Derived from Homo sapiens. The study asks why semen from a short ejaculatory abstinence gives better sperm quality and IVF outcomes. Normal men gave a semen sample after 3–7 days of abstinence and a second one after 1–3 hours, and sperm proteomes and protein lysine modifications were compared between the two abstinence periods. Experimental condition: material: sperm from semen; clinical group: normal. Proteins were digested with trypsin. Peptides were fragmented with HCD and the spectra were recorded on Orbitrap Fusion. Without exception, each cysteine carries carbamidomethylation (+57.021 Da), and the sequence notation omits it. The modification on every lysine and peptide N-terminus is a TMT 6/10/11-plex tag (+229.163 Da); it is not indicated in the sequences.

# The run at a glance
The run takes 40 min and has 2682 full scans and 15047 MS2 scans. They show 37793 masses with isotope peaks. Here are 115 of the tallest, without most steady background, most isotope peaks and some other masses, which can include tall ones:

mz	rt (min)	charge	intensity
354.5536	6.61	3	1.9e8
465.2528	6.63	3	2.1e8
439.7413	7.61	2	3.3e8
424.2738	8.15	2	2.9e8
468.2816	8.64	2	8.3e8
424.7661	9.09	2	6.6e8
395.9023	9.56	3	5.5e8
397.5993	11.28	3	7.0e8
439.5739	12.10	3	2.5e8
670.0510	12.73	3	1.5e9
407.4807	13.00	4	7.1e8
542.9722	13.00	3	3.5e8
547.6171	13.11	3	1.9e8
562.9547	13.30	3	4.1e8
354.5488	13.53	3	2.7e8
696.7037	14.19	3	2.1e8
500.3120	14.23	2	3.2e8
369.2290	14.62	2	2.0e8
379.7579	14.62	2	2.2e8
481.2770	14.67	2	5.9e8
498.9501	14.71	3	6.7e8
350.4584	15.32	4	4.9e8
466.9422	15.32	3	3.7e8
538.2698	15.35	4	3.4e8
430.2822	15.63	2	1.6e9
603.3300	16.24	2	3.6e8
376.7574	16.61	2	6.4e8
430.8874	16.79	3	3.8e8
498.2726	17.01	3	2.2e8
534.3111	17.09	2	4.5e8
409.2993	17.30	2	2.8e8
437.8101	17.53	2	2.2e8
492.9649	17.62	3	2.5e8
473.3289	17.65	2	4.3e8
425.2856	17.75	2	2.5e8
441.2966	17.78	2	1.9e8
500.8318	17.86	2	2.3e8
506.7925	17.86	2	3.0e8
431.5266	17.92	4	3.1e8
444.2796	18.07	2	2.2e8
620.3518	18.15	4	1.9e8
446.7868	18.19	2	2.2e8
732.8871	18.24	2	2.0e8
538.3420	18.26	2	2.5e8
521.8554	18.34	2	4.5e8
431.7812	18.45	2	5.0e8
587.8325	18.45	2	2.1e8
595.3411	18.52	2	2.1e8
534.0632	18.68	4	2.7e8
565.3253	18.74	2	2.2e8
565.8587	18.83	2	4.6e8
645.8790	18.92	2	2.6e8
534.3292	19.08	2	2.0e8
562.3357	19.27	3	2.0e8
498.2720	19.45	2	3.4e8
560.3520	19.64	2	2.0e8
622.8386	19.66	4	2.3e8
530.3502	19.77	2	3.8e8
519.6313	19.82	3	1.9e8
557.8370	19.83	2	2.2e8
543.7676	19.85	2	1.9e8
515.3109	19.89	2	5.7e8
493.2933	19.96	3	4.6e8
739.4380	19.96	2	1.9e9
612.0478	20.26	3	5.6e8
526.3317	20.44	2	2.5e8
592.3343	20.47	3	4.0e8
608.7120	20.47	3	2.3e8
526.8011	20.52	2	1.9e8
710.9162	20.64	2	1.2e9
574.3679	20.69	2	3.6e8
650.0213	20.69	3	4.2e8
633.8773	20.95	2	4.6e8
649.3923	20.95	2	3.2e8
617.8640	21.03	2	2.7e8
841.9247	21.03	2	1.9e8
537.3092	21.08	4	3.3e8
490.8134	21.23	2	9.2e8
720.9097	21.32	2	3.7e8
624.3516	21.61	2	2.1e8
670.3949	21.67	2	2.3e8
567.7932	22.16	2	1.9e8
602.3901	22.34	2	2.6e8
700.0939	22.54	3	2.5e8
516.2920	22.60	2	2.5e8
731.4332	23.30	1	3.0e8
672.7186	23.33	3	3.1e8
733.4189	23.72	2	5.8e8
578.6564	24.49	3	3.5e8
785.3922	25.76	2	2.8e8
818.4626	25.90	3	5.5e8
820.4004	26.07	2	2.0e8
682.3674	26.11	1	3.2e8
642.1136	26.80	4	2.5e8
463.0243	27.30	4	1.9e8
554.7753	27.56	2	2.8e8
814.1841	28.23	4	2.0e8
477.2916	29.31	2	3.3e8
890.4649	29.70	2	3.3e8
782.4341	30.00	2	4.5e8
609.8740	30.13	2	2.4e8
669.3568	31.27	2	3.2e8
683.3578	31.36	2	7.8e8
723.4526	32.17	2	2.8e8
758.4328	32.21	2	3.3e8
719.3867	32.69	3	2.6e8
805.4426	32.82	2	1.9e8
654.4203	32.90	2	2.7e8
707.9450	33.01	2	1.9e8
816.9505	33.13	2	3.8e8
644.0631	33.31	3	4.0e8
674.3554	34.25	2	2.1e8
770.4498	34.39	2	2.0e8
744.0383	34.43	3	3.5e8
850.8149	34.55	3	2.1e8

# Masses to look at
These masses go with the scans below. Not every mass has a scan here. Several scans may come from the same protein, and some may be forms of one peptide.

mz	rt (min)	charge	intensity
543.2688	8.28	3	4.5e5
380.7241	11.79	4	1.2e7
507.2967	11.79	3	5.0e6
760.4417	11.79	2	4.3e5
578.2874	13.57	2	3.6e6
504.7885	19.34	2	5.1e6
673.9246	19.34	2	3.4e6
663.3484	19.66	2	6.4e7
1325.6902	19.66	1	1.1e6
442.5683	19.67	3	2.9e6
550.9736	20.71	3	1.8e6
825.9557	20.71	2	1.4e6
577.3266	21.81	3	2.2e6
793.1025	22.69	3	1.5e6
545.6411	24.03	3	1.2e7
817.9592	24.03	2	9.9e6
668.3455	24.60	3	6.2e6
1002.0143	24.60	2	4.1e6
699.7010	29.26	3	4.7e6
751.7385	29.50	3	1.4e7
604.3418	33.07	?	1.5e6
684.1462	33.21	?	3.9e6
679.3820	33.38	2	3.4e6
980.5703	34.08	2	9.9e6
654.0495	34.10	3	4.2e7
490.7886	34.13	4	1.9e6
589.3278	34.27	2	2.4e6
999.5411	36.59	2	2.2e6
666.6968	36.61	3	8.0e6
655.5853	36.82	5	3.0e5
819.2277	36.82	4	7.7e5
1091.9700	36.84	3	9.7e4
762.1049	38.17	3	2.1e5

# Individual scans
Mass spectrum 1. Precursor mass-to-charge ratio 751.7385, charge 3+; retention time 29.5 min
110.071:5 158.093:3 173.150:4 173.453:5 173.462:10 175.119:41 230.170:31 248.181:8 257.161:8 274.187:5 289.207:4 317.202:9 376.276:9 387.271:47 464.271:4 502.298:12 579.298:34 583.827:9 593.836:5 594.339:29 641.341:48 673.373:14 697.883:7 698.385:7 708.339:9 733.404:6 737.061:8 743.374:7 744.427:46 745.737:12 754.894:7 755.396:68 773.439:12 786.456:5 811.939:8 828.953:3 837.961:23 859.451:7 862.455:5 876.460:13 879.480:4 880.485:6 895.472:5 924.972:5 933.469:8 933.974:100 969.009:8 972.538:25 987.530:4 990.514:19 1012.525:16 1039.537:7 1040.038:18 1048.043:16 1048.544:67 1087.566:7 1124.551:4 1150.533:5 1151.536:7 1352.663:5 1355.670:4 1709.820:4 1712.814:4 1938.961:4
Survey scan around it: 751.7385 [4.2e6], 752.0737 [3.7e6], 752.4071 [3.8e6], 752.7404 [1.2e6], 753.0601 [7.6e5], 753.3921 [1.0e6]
Rank 1: SFDETKDLDLEDIVR - secure
Annotated peaks:
158.093: y1-17
175.119: y1
230.170: tag ion
257.161: y2-17
274.187: y2
289.207: a1
317.202: b1
387.271: y3
464.271: b2
502.298: y4
579.298: b3
583.827: b6^2+
641.341: b7^2+
697.883: b8^2+
698.385: b8^2+ isotope
708.339: b4
744.427: y6
745.737: parent-18^3+
755.396: b9^2+
773.439: y11^2+
811.939: b10^2+
828.953: y12-18^2+
837.961: y12^2+
859.451: y7
876.460: b11^2+
895.472: y13^2+
924.972: b12-18^2+
933.974: b12^2+
969.009: y14^2+
972.538: y8
990.514: b13^2+
1087.566: y9

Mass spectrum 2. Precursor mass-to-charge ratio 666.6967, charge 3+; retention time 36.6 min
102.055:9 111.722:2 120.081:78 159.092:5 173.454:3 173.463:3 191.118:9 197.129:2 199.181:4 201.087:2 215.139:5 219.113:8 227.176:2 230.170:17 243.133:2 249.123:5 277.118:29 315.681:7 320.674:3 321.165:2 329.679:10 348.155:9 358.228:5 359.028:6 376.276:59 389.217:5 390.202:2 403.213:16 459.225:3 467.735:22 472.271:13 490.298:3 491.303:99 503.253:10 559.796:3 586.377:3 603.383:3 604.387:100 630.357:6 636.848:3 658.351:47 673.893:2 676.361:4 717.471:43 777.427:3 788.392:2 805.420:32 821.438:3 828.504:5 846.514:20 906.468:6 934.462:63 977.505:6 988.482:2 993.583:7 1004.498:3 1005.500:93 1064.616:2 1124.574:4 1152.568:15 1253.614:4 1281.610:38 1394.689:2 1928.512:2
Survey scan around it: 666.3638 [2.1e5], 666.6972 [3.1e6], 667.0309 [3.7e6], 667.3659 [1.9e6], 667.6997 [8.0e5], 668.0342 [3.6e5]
Rank 1: QNWFEAFEILDK - secure
Annotated peaks:
102.055: imm(E)
120.081: imm(F)
159.092: imm(W)
191.118: AF-28 internal
199.181: IL-28 internal
201.087: EA internal
215.139: EI-28 internal
219.113: AF internal
227.176: IL internal
230.170: tag ion
243.133: EI internal
249.123: FE-28 internal
277.118: FE internal
348.155: FEA internal
358.228: b1
376.276: y1
390.202: FEI internal
472.271: b2
491.303: y2
586.377: y3-18
604.387: y3
630.357: a3
658.351: b3
717.471: y4
777.427: a4
788.392: b4-17
805.420: b4
828.504: y5-18
846.514: y5
906.468: a5
934.462: b5
977.505: a6
988.482: b6-17
993.583: y6
1005.500: b6
1064.616: y7
1124.574: a7
1152.568: b7
1253.614: a8
1281.610: b8
1394.689: b9

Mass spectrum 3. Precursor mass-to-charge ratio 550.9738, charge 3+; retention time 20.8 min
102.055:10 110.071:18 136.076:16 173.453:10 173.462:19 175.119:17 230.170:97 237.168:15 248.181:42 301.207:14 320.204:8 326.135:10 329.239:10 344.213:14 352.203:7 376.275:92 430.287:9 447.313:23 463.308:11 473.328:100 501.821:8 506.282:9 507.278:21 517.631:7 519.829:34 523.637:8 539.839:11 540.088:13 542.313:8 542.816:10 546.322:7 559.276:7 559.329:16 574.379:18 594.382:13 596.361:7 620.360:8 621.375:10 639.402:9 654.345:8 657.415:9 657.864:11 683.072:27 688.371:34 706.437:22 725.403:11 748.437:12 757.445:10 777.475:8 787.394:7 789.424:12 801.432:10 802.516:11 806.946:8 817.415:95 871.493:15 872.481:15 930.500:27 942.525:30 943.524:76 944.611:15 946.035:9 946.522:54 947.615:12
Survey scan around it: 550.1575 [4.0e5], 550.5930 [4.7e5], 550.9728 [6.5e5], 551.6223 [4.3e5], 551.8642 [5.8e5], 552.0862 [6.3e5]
Rank 1: VTEEELM(+15.99)TPK - secure
Annotated peaks:
102.055: imm(E)
230.170: tag ion
237.168: y2^2+
329.239: b1
352.203: y4-18^2+
376.275: y1
430.287: b2
473.328: y2
559.329: b3
574.379: y3
657.415: y4-64
688.371: b4
789.424: a5
817.415: b5
930.500: b6

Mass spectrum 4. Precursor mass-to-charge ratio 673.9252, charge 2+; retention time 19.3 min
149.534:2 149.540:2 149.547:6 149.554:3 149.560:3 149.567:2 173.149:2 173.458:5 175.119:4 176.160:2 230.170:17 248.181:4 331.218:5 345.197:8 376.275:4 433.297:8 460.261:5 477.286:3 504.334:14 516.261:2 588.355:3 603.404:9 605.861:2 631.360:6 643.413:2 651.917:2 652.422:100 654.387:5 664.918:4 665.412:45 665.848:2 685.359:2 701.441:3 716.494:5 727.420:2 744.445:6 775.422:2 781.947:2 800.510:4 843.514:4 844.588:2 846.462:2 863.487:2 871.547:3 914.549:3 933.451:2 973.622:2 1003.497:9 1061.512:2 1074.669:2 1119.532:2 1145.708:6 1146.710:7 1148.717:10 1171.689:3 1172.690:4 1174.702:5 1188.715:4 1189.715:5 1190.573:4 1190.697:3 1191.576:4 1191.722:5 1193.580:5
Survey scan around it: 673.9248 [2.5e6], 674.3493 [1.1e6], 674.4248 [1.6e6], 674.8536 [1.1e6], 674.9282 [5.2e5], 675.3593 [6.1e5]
Rank 1: unassigned

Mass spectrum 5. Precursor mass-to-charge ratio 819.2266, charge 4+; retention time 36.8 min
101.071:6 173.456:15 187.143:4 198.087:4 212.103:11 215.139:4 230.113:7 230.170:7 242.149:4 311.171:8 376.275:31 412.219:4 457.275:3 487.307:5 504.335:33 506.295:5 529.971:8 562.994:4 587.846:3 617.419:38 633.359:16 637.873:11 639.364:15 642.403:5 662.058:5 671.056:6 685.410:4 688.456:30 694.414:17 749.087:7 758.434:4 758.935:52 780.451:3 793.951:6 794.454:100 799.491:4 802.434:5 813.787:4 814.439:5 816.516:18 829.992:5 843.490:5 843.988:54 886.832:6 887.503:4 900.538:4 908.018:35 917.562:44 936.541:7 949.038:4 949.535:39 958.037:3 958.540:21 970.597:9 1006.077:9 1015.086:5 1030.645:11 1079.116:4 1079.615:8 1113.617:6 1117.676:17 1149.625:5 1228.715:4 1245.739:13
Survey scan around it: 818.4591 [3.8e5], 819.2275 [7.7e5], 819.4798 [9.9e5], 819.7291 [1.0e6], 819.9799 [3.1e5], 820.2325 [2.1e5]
Rank 1: TKEEVAGTLEAVQTIQSITQALQK - secure
Annotated peaks:
101.071: imm(Q)
187.143: TL-28 internal
212.103: QT-18 internal
215.139: TL internal
230.113: QT internal
230.170: tag ion
242.149: IQ internal
376.275: y1
487.307: y2-17
504.335: y2
617.419: y3
637.873: b8^2+
685.410: b9-18^2+
688.456: y4
694.414: b9^2+
758.935: b10^2+
794.454: b11^2+
799.491: y5-17
816.516: y5
843.988: b12^2+
900.538: y6-17
908.018: b13^2+
917.562: y6
949.535: b14-18^2+
958.540: b14^2+
1006.077: b15-18^2+
1015.086: b15^2+
1030.645: y7
1079.116: b16^2+
1079.615: y18^2+
1113.617: b17-18^2+
1117.676: y8
1228.715: y9-17
1245.739: y9

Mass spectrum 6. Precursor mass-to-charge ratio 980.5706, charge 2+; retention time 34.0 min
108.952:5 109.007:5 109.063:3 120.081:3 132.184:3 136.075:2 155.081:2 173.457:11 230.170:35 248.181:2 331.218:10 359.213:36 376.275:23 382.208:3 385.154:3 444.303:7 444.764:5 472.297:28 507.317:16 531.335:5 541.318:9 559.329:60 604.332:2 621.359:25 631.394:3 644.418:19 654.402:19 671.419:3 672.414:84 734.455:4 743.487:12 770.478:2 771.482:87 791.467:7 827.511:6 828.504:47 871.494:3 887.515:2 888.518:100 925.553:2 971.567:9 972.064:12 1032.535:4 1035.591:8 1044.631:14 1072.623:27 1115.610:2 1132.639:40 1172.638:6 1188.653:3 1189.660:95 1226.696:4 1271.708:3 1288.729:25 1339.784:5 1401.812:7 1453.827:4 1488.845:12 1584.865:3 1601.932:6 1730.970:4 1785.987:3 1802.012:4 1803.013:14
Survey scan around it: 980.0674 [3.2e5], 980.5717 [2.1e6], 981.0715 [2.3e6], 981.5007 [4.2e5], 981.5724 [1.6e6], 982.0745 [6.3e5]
Rank 1: ELSLVGPFPGLNMK - secure
Annotated peaks:
120.081: imm(F)
155.081: GP internal
230.170: tag ion
331.218: a1
359.213: b1
376.275: y1
382.208: PGLN internal
444.303: a2
472.297: b2
507.317: y2
531.335: a3
541.318: b3-18
559.329: b3
604.332: y3-17
621.359: y3
644.418: a4
654.402: b4-18
672.414: b4
743.487: a5
771.482: b5
791.467: y5
828.504: b6
871.494: y6-17
888.518: y6
925.553: b7
971.567: parent-18^2+
972.064: parent-17^2+
1035.591: y7
1044.631: a8
1072.623: b8
1115.610: y8-17
1132.639: y8
1172.638: y9-17
1189.660: y9
1226.696: b10
1271.708: y10-17
1288.729: y10
1339.784: b11
1401.812: y11
1453.827: b12
1488.845: y12
1584.865: b13
1601.932: y13

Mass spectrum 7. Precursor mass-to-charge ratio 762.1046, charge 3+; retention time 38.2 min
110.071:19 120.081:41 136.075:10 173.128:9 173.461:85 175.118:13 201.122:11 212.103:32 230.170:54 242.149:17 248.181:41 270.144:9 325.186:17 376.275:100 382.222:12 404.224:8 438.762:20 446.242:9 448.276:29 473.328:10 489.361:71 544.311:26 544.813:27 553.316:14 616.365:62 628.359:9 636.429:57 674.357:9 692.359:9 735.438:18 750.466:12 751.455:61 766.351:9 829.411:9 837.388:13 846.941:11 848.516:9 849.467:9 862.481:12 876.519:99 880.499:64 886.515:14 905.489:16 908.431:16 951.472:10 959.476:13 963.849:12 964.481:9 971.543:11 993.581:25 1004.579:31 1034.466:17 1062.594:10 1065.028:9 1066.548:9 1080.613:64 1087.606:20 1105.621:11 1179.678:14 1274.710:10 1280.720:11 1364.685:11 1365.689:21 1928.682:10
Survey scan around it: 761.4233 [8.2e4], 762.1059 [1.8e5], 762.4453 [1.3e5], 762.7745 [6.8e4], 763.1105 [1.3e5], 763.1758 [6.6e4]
Rank 1: AFPAFLQTVSLEDFLK - secure
Annotated peaks:
120.081: imm(F)
173.128: TV-28 internal
201.122: TV internal
230.170: tag ion
242.149: LQ internal
376.275: y1
448.276: b2
489.361: y2
616.365: b4
636.429: y3
751.455: y4
862.481: y5-18
876.519: b6
880.499: y5
993.581: y6
1004.579: b7
1062.594: y7-18
1080.613: y7
1087.606: b8-18
1105.621: b8
1179.678: y8
1274.710: b10-17
1280.720: y9

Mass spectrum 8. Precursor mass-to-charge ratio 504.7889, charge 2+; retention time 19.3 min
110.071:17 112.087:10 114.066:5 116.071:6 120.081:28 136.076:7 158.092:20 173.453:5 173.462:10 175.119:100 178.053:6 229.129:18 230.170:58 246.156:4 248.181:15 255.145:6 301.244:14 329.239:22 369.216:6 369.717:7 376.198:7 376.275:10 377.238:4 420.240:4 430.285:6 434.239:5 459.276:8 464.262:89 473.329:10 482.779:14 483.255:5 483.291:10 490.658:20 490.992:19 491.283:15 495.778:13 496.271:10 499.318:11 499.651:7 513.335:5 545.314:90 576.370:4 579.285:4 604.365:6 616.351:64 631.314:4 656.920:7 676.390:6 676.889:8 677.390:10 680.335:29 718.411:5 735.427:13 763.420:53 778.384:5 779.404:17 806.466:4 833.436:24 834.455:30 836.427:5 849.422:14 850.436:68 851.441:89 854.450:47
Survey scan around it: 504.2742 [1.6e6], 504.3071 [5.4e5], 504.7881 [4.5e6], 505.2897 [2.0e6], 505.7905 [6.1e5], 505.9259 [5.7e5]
Rank 1: VTDAFAR - secure
Annotated peaks:
112.087: imm(R-17)
120.081: imm(F)
158.092: y1-17
175.119: y1
229.129: y2-17
230.170: tag ion
246.156: y2
301.244: a1
329.239: b1
376.198: y3-17
430.285: b2
464.262: y4
495.778: parent-18^2+
496.271: parent-17^2+
545.314: b3
579.285: y5
616.351: b4
680.335: y6
735.427: a5
763.420: b5
806.466: a6
834.455: b6

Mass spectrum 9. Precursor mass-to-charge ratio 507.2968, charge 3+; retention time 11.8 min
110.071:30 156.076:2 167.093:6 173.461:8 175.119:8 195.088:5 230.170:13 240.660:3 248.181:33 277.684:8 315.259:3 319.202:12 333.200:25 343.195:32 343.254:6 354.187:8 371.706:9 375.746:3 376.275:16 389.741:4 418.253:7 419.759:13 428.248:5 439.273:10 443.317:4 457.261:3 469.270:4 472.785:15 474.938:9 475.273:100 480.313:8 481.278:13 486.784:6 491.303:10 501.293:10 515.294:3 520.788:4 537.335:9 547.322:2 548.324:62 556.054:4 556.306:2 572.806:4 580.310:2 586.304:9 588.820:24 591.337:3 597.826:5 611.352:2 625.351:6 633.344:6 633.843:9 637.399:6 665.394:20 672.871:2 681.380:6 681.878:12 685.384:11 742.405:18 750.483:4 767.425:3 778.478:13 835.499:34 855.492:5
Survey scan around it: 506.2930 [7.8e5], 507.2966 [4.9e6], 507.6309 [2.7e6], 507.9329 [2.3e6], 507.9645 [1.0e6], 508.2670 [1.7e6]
Rank 1: LHGQLGHGDK - secure
Annotated peaks:
110.071: imm(H)
167.093: HG-28 internal
195.088: HG internal
230.170: tag ion
240.660: b2^2+
315.259: a1
333.200: b4^2+
343.195: y4^2+
343.254: b1
371.706: y5^2+
376.275: y1
389.741: b5^2+
418.253: b6^2+
428.248: y6^2+
480.313: b2
486.784: b7^2+
491.303: y2
501.293: parent-18^3+
515.294: b8^2+
520.788: y8^2+
537.335: b3
548.324: y3
572.806: b9^2+
580.310: y9-18^2+
637.399: a4
665.394: b4
685.384: y4
742.405: y5
750.483: a5
778.478: b5
835.499: b6
855.492: y6

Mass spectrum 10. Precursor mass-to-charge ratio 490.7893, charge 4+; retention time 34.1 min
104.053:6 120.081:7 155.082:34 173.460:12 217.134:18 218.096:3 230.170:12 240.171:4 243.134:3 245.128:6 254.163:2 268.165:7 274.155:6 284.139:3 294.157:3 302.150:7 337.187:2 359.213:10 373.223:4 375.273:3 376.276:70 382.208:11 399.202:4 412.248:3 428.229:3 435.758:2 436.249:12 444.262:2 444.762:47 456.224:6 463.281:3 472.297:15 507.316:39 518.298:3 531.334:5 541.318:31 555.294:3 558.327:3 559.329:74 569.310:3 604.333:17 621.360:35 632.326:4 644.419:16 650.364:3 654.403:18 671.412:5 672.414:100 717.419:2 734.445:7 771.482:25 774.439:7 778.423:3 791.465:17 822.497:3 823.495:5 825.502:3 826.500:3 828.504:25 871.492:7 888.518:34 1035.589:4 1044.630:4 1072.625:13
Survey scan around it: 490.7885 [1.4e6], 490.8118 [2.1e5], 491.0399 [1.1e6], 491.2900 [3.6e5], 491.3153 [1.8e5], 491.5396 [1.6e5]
The same neutral mass as scan 6, at another charge and at about the same time. Recurring here: scan 6's b6, b8, y1, y2, y3, y5, y6 and y7.
Rank 1: ELSLVGPFPGLNMK - secure
Annotated peaks:
104.053: imm(M)
120.081: imm(F)
155.082: GP internal
217.134: PF-28 internal
230.170: tag ion
245.128: PF internal
254.163: y2^2+
268.165: PGL internal
302.150: GPF internal
359.213: b1
376.276: y1
382.208: PGLN internal
399.202: GPFP internal
436.249: y6-17^2+
444.762: y6^2+
472.297: b2
507.316: y2
518.298: y7^2+
531.334: a3
541.318: b3-18
559.329: b3
604.333: y3-17
621.360: y3
644.419: a4
654.403: b4-18
672.414: b4
717.419: y4-17
734.445: y4
771.482: b5
774.439: y5-17
791.465: y5
828.504: b6
871.492: y6-17
888.518: y6
1035.589: y7
1044.630: a8
1072.625: b8

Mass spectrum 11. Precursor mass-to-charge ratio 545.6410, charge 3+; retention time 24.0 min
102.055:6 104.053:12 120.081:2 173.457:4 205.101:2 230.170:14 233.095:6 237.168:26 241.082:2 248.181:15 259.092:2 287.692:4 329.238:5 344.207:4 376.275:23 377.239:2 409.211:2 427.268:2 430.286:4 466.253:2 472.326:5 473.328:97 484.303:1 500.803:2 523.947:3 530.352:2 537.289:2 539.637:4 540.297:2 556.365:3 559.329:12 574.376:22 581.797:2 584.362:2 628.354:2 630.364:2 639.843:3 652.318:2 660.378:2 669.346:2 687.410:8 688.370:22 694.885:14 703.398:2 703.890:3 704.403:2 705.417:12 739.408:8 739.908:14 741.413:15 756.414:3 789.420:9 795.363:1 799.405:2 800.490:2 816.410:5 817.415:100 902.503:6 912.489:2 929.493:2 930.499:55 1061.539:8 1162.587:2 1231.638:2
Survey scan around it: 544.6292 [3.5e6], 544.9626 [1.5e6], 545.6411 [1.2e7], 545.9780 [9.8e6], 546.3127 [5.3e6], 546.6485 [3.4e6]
Against scan 3, this peptide measures about 16.00 Da lighter. The peaks in common include that scan's b3, b4, b5, b6, y1, y2, y2^2+ and y3.
Rank 1: VTEEELMTPK - secure
Annotated peaks:
102.055: imm(E)
104.053: imm(M)
205.101: MT-28 internal
230.170: tag ion
233.095: MT internal
237.168: y2^2+
241.082: EE-18 internal
259.092: EE internal
287.692: y3^2+
329.238: b1
344.207: y4-18^2+
376.275: y1
430.286: b2
473.328: y2
539.637: parent-18^3+
556.365: y3-18
559.329: b3
574.376: y3
660.378: a4
687.410: y4-18
688.370: b4
705.417: y4
789.420: a5
799.405: b5-18
800.490: y5-18
817.415: b5
902.503: a6
912.489: b6-18
930.499: b6
1061.539: b7
1162.587: b8

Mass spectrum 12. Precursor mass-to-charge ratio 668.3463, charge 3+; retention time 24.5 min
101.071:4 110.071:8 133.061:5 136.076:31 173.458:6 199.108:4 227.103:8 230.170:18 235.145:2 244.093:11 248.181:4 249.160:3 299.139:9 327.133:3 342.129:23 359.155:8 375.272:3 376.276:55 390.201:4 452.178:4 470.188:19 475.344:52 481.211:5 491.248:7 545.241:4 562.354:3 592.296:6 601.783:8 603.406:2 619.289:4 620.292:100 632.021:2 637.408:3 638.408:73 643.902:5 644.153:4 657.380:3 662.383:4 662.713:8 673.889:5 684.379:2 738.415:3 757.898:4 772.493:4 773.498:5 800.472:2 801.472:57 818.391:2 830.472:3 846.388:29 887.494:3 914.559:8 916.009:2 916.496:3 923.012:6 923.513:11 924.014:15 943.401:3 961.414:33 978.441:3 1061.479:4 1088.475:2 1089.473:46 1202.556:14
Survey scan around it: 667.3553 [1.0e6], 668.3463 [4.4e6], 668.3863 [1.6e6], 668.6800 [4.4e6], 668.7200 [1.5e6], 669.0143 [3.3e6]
Rank 1: CTEPEDQLYYVK - secure
Annotated peaks:
101.071: imm(Q)
136.076: imm(Y)
199.108: EP-28 internal
227.103: EP internal
230.170: tag ion
244.093: DQ internal
299.139: YY-28 internal
327.133: YY internal
342.129: PED internal
376.276: y1
390.201: b1
470.188: PEDQ internal
475.344: y2
491.248: b2
592.296: a3
620.292: b3
638.408: y3
801.472: y4
818.391: a5
846.388: b5
914.559: y5
943.401: b6-18
961.414: b6
1061.479: a7
1089.473: b7
1202.556: b8

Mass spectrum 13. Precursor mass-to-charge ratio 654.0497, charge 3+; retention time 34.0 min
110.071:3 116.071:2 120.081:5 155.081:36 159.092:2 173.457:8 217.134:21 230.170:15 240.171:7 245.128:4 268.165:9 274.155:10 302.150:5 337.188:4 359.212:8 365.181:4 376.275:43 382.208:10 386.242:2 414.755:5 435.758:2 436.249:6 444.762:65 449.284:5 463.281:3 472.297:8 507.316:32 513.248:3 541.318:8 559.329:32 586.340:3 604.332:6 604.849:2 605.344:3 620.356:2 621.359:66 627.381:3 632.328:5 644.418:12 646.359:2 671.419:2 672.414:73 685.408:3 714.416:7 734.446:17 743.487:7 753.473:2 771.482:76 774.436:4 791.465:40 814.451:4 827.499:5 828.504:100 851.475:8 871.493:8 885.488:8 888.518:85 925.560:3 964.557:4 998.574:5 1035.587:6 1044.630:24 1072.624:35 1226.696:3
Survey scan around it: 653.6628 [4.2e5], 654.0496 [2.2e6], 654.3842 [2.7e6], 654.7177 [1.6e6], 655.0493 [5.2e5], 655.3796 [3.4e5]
Same neutral mass as scan 6, in a different charge state and at about the same time. Shared peaks include that scan's b8, b10, y1, y2, y3, y5, y6 and y7.
Rank 1: ELSLVGPFPGLNMK - secure
Annotated peaks:
120.081: imm(F)
155.081: GP internal
217.134: PF-28 internal
230.170: tag ion
245.128: PF internal
268.165: PGL internal
302.150: GPF internal
359.212: b1
376.275: y1
382.208: PGLN internal
436.249: y6-17^2+
444.762: y6^2+
472.297: b2
507.316: y2
513.248: PGLNM internal
541.318: b3-18
559.329: b3
604.332: y3-17
621.359: y3
644.418: a4
672.414: b4
734.446: y4
743.487: a5
753.473: b5-18
771.482: b5
774.436: y5-17
791.465: y5
828.504: b6
871.493: y6-17
888.518: y6
925.560: b7
1035.587: y7
1044.630: a8
1072.624: b8
1226.696: b10

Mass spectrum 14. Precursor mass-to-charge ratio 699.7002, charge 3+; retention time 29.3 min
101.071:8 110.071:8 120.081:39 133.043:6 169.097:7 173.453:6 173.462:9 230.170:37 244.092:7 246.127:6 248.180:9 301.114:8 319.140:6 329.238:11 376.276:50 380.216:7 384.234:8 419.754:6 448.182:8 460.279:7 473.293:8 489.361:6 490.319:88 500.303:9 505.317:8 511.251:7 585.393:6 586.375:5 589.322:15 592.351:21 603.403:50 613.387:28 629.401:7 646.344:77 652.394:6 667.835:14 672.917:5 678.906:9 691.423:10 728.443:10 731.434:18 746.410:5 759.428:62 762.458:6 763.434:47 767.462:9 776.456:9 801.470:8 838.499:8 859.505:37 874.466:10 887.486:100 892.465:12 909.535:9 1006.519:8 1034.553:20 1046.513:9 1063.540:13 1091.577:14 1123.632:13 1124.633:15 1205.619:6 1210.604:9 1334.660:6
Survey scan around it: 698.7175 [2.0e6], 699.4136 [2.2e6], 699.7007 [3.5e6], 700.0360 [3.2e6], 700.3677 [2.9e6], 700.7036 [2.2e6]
Rank 1: VMEGLQFGNECLNK - secure
Annotated peaks:
101.071: imm(Q)
120.081: imm(F)
133.043: imm(C(cam))
230.170: tag ion
244.092: NE internal
301.114: GNE internal
319.140: FGN internal
329.238: b1
376.276: y1
448.182: FGNE internal
460.279: b2
473.293: y2-17
490.319: y2
585.393: y3-18
586.375: y3-17
589.322: b3
603.403: y3
646.344: b4
731.434: a5
746.410: y4-17
759.428: b5
763.434: y4
874.466: y5-18
887.486: b6
1006.519: y6
1034.553: b7
1046.513: y7-17
1063.540: y7
1091.577: b8
1205.619: b9
1210.604: y8
1334.660: b10
Another precursor seems to contribute: GVNLPGAAVDLPAVSEK/3 at m/z 699.08, with b3 500.303, y2 505.317, y3 592.351, b4 613.387, y4 691.423, y5 762.458, b6 767.462, b7 838.499, y6 859.505, b8 909.535, b10 1123.632

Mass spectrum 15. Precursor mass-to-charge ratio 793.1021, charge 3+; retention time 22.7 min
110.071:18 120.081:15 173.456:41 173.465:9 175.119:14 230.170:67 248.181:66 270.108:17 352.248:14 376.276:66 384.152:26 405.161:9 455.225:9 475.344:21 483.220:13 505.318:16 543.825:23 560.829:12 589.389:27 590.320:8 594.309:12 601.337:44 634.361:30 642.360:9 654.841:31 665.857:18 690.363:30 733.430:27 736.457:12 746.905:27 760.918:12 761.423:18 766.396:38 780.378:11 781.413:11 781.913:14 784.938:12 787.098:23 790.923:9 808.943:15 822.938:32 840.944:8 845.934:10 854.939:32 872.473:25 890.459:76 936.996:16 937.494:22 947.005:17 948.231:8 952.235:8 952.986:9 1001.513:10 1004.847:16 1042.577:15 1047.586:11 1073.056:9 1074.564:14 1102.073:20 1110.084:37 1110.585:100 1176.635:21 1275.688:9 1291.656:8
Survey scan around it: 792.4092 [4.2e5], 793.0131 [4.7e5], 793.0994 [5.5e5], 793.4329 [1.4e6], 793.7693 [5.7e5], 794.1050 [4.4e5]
Rank 1: not identified

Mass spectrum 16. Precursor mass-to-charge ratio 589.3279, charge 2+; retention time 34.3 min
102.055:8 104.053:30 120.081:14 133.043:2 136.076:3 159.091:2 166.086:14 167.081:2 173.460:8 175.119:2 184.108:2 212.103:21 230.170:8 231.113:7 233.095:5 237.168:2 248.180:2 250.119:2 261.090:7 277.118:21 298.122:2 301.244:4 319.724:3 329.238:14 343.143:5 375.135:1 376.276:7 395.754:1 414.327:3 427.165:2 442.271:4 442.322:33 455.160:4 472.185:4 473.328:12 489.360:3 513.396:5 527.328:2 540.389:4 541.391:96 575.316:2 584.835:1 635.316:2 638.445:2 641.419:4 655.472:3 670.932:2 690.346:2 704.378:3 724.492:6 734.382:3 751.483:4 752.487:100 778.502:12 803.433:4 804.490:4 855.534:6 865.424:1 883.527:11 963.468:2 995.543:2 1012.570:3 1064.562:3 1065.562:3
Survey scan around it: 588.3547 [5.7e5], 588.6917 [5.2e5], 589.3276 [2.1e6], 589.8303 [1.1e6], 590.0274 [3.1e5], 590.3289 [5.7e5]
Rank 1: VIVPNMEF - secure
Annotated peaks:
102.055: imm(E)
104.053: imm(M)
120.081: imm(F)
166.086: y1
184.108: PN-28 internal
212.103: PN internal
230.170: tag ion
233.095: ME-28 internal
261.090: ME internal
277.118: y2-18
301.244: a1
329.238: b1
343.143: PNM internal
375.135: NME internal
414.327: a2
442.322: b2
472.185: PNME internal
513.396: a3
541.391: b3
638.445: b4
724.492: a5
752.487: b5
855.534: a6
883.527: b6
995.543: b7-17
1012.570: b7

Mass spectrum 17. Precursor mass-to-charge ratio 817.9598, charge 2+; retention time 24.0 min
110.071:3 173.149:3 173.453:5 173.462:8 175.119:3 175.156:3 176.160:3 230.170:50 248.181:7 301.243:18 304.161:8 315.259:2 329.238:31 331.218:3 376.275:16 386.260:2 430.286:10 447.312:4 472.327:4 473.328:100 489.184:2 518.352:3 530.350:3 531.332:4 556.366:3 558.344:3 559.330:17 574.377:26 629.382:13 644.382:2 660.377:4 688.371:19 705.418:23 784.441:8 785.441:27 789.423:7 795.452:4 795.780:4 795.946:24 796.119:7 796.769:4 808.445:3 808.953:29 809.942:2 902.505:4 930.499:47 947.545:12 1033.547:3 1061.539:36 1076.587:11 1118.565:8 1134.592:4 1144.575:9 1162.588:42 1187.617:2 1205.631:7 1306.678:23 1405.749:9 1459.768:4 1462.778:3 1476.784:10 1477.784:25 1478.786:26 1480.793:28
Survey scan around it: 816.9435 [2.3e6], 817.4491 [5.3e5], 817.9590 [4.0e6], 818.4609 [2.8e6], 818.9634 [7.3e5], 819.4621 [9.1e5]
Same neutral mass as scan 11, at another charge and at about the same time. The peaks in common include that scan's b4, b6, b7, b8, y1, y2, y3 and y4.
Rank 1: VTEEELMTPK - secure
Annotated peaks:
230.170: tag ion
301.243: a1
329.238: b1
376.275: y1
430.286: b2
473.328: y2
489.184: TEEE internal
531.332: a3
556.366: y3-18
559.330: b3
574.377: y3
660.377: a4
688.371: b4
705.418: y4
808.953: parent-18^2+
902.505: a6
930.499: b6
947.545: y6
1033.547: a7
1061.539: b7
1076.587: y7
1134.592: a8
1144.575: b8-18
1162.588: b8
1187.617: y8-18
1205.631: y8
1306.678: y9

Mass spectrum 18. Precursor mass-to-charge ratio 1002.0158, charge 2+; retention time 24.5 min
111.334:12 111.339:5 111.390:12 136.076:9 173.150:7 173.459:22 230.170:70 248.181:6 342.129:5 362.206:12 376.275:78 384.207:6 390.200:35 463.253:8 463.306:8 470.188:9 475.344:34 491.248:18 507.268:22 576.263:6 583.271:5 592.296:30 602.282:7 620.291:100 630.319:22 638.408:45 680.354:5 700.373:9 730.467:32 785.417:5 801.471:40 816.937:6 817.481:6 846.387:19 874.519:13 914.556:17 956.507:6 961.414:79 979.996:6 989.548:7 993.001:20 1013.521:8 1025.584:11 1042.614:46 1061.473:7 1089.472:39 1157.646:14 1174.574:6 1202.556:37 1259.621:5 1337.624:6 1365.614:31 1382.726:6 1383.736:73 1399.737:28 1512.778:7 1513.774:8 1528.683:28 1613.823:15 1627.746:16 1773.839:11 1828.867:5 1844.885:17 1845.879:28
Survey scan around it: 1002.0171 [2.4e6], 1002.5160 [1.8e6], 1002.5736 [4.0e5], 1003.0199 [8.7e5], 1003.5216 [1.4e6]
Same neutral mass as scan 12, in a different charge state and at about the same time. Shared peaks include scan 12's b6, b7, b8, y1, y2, y3, y4 and y5.
Rank 1: CTEPEDQLYYVK - secure
Annotated peaks:
136.076: imm(Y)
230.170: tag ion
342.129: PED internal
362.206: a1
376.275: y1
390.200: b1
463.253: a2
470.188: PEDQ internal
475.344: y2
491.248: b2
583.271: PEDQL internal
592.296: a3
602.282: b3-18
620.291: b3
638.408: y3
801.471: y4
846.387: b5
914.556: y5
961.414: b6
993.001: parent-18^2+
1025.584: y6-17
1042.614: y6
1061.473: a7
1089.472: b7
1157.646: y7
1202.556: b8
1337.624: a9
1365.614: b9
1383.736: y9
1512.778: y10
1513.774: y10 isotope
1528.683: b10
1613.823: y11
1627.746: b11

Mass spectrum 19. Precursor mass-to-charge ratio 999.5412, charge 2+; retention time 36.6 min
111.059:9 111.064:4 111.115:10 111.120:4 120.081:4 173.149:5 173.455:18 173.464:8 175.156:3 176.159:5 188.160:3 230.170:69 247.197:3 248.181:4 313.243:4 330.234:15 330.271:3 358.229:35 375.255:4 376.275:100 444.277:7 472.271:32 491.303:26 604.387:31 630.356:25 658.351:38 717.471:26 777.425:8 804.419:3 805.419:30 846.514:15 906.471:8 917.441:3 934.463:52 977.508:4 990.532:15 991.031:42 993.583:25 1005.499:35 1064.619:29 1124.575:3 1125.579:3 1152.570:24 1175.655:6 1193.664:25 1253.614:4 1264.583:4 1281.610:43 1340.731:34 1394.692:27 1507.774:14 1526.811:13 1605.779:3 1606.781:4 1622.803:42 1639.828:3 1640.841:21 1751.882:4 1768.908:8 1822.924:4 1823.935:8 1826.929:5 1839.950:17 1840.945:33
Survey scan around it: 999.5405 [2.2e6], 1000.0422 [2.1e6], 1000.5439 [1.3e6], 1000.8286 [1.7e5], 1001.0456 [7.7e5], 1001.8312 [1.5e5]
The same neutral mass as scan 2, in a different charge state and at about the same time. The peaks in common include that scan's b9, y1, y2, y3, y4, y5, y6 and y7.
Rank 1: QNWFEAFEILDK - secure
Annotated peaks:
120.081: imm(F)
230.170: tag ion
330.234: a1
358.229: b1
376.275: y1
444.277: a2
472.271: b2
491.303: y2
604.387: y3
630.356: a3
658.351: b3
717.471: y4
777.425: a4
805.419: b4
846.514: y5
906.471: a5
917.441: b5-17
934.463: b5
977.508: a6
990.532: parent-18^2+
991.031: parent-17^2+
993.583: y6
1005.499: b6
1064.619: y7
1124.575: a7
1125.579: a7 isotope
1152.570: b7
1175.655: y8-18
1193.664: y8
1253.614: a8
1264.583: b8-17
1281.610: b8
1340.731: y9
1394.692: b9
1507.774: b10
1526.811: y10
1605.779: b11-17
1606.781: b11-17 isotope
1622.803: b11
1640.841: y11

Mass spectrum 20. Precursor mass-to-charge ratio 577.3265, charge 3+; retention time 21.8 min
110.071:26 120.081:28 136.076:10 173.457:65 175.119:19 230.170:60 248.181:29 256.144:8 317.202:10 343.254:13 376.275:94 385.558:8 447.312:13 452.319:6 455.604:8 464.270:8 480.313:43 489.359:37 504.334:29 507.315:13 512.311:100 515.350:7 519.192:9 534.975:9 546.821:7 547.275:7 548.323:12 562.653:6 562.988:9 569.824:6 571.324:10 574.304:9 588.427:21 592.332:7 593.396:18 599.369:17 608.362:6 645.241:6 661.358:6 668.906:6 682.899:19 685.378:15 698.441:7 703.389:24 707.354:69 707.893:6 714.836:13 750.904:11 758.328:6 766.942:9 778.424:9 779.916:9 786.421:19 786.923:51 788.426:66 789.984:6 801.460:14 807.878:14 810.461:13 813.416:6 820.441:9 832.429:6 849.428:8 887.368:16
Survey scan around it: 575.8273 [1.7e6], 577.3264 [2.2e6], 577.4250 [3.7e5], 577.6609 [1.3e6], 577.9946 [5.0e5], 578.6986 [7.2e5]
Rank 1: SFAGN(+0.98)LNTYKR - secure
Annotated peaks:
120.081: imm(F)
136.076: imm(Y)
175.119: y1
230.170: tag ion
317.202: b1
464.270: b2
507.315: a3
512.311: y6^2+
515.350: y2-17
569.824: y7^2+
571.324: parent-18^3+
592.332: b4
707.354: b5
778.424: b10^2+
820.441: b6

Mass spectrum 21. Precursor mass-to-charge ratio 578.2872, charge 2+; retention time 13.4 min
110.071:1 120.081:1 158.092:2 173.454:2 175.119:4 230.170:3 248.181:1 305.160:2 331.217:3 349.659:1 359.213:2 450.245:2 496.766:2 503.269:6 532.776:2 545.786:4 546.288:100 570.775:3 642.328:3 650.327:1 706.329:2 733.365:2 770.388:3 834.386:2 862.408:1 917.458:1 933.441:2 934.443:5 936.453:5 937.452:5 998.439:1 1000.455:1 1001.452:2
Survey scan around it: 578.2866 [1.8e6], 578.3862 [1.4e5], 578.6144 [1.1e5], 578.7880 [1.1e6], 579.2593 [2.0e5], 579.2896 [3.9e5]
Rank 1: EM(+15.99)AEQFR - probable
Annotated peaks:
120.081: imm(F)
158.092: y1-17
175.119: y1
230.170: tag ion
305.160: y2-17
331.217: a1
359.213: b1
450.245: y3
546.288: parent-64^2+
642.328: b4-64
650.327: y5
706.329: b4
733.365: y6-64
770.388: b5-64
834.386: b5
917.458: b6-64

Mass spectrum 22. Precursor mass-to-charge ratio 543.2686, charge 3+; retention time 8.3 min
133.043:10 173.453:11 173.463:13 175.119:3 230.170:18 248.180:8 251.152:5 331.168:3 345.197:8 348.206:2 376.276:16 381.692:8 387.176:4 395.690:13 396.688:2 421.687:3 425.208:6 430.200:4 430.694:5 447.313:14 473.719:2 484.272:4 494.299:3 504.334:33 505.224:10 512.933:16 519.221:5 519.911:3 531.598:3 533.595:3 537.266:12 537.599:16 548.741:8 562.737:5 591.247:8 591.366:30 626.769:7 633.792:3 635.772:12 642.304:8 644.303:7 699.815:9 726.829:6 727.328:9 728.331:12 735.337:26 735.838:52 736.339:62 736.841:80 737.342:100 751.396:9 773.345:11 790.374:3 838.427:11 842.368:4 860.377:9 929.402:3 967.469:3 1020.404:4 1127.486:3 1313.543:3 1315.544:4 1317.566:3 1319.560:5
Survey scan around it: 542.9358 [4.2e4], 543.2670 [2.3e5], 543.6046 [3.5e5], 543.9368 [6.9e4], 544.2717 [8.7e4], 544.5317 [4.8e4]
Rank 1: DRCESCSGAK - secure
Annotated peaks:
133.043: imm(C(cam))
230.170: tag ion
251.152: b2^2+
331.168: b3^2+
345.197: b1
376.276: y1
387.176: b4-17^2+
395.690: b4^2+
430.200: b5-18^2+
430.694: b5-17^2+
447.313: y2
484.272: b2-17
504.334: y3
519.221: b6^2+
537.266: parent-18^3+
537.599: parent-17^3+
562.737: b7^2+
591.247: b8^2+
591.366: y4
626.769: b9^2+
633.792: y9-17^2+
642.304: y9^2+
644.303: b3-17
751.396: y5
773.345: b4-17
790.374: b4
838.427: y6
860.377: b5-17
967.469: y7
1020.404: b6-17

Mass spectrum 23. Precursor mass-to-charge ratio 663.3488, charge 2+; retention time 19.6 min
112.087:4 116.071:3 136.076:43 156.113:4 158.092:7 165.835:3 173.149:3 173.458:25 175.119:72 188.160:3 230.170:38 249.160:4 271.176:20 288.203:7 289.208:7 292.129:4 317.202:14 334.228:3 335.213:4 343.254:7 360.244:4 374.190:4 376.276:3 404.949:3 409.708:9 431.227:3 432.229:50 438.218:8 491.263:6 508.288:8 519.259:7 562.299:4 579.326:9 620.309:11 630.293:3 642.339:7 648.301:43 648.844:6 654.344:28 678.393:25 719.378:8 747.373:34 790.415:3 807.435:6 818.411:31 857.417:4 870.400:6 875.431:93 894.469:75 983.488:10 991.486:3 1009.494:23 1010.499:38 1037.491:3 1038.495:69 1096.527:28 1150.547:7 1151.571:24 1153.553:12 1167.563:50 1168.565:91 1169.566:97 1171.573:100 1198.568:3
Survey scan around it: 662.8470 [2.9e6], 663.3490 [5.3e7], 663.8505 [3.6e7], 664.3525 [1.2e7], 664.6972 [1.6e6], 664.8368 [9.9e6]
Rank 1: SDSEVAGYIR - secure
Annotated peaks:
112.087: imm(R-17)
136.076: imm(Y)
158.092: y1-17
175.119: y1
230.170: tag ion
271.176: y2-17
288.203: y2
289.208: a1
292.129: AGY internal
317.202: b1
432.229: b2
491.263: a3
508.288: y4
519.259: b3
562.299: y5-17
579.326: y5
620.309: a4
630.293: b4-18
648.301: b4
654.344: parent-18^2+
678.393: y6
719.378: a5
747.373: b5
790.415: y7-17
807.435: y7
818.411: b6
857.417: b7-18
875.431: b7
894.469: y8
991.486: y9-18
1009.494: y9
1010.499: a8
1038.495: b8
1151.571: b9

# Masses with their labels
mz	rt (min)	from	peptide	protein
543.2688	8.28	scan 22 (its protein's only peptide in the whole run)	DRCESCSGAK	DNAJA4 (rests on one peptide)
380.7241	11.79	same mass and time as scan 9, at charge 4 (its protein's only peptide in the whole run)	LHGQLGHGDK	NEK9 (rests on one peptide)
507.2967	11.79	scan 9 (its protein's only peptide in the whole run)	LHGQLGHGDK	NEK9 (rests on one peptide)
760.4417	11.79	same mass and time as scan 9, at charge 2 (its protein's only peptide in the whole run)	LHGQLGHGDK	NEK9 (rests on one peptide)
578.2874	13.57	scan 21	EM(+15.99)AEQFR	FAF1
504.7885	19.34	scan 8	VTDAFAR	AFTPH
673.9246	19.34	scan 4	unknown	-
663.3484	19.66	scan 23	SDSEVAGYIR	CPVL
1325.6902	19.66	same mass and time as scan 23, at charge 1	SDSEVAGYIR	CPVL
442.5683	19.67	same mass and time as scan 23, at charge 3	SDSEVAGYIR	CPVL
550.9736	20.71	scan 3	VTEEELM(+15.99)TPK	DNAI1
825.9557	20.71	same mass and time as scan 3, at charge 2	VTEEELM(+15.99)TPK	DNAI1
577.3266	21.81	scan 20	SFAGN(+0.98)LNTYKR	PFKP
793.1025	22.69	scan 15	unknown	-
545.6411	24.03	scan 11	VTEEELMTPK	DNAI1
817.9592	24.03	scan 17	VTEEELMTPK	DNAI1
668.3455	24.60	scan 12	CTEPEDQLYYVK	CPVL
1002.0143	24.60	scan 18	CTEPEDQLYYVK	CPVL
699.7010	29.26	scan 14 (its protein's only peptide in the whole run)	VMEGLQFGNECLNK	CHMP6 (rests on one peptide)
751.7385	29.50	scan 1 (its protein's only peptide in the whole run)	SFDETKDLDLEDIVR	NPR3 (rests on one peptide)
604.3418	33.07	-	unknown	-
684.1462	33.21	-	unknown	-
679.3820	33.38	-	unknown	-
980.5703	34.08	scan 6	ELSLVGPFPGLNMK	CPVL
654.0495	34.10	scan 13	ELSLVGPFPGLNMK	CPVL
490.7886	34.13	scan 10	ELSLVGPFPGLNMK	CPVL
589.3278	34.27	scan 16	VIVPNMEF	CSE1L
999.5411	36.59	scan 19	QNWFEAFEILDK	CPVL
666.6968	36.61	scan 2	QNWFEAFEILDK	CPVL
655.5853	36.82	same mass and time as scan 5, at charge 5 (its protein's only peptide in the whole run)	TKEEVAGTLEAVQTIQSITQALQK	FCHO2 (rests on one peptide)
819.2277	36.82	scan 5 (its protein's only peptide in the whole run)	TKEEVAGTLEAVQTIQSITQALQK	FCHO2 (rests on one peptide)
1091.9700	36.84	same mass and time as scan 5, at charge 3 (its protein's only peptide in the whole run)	TKEEVAGTLEAVQTIQSITQALQK	FCHO2 (rests on one peptide)
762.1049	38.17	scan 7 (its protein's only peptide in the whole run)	AFPAFLQTVSLEDFLK	NDUFAF6 (rests on one peptide)

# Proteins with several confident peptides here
- Scans 2, 6, 10, 12, 13, 18, 19 and 23: 4 peptides of Probable serine carboxypeptidase CPVL (CPVL, Q9H3G5). These scans cover residues 59-72, 281-292, 320-331 and 424-433 of its 476 residues.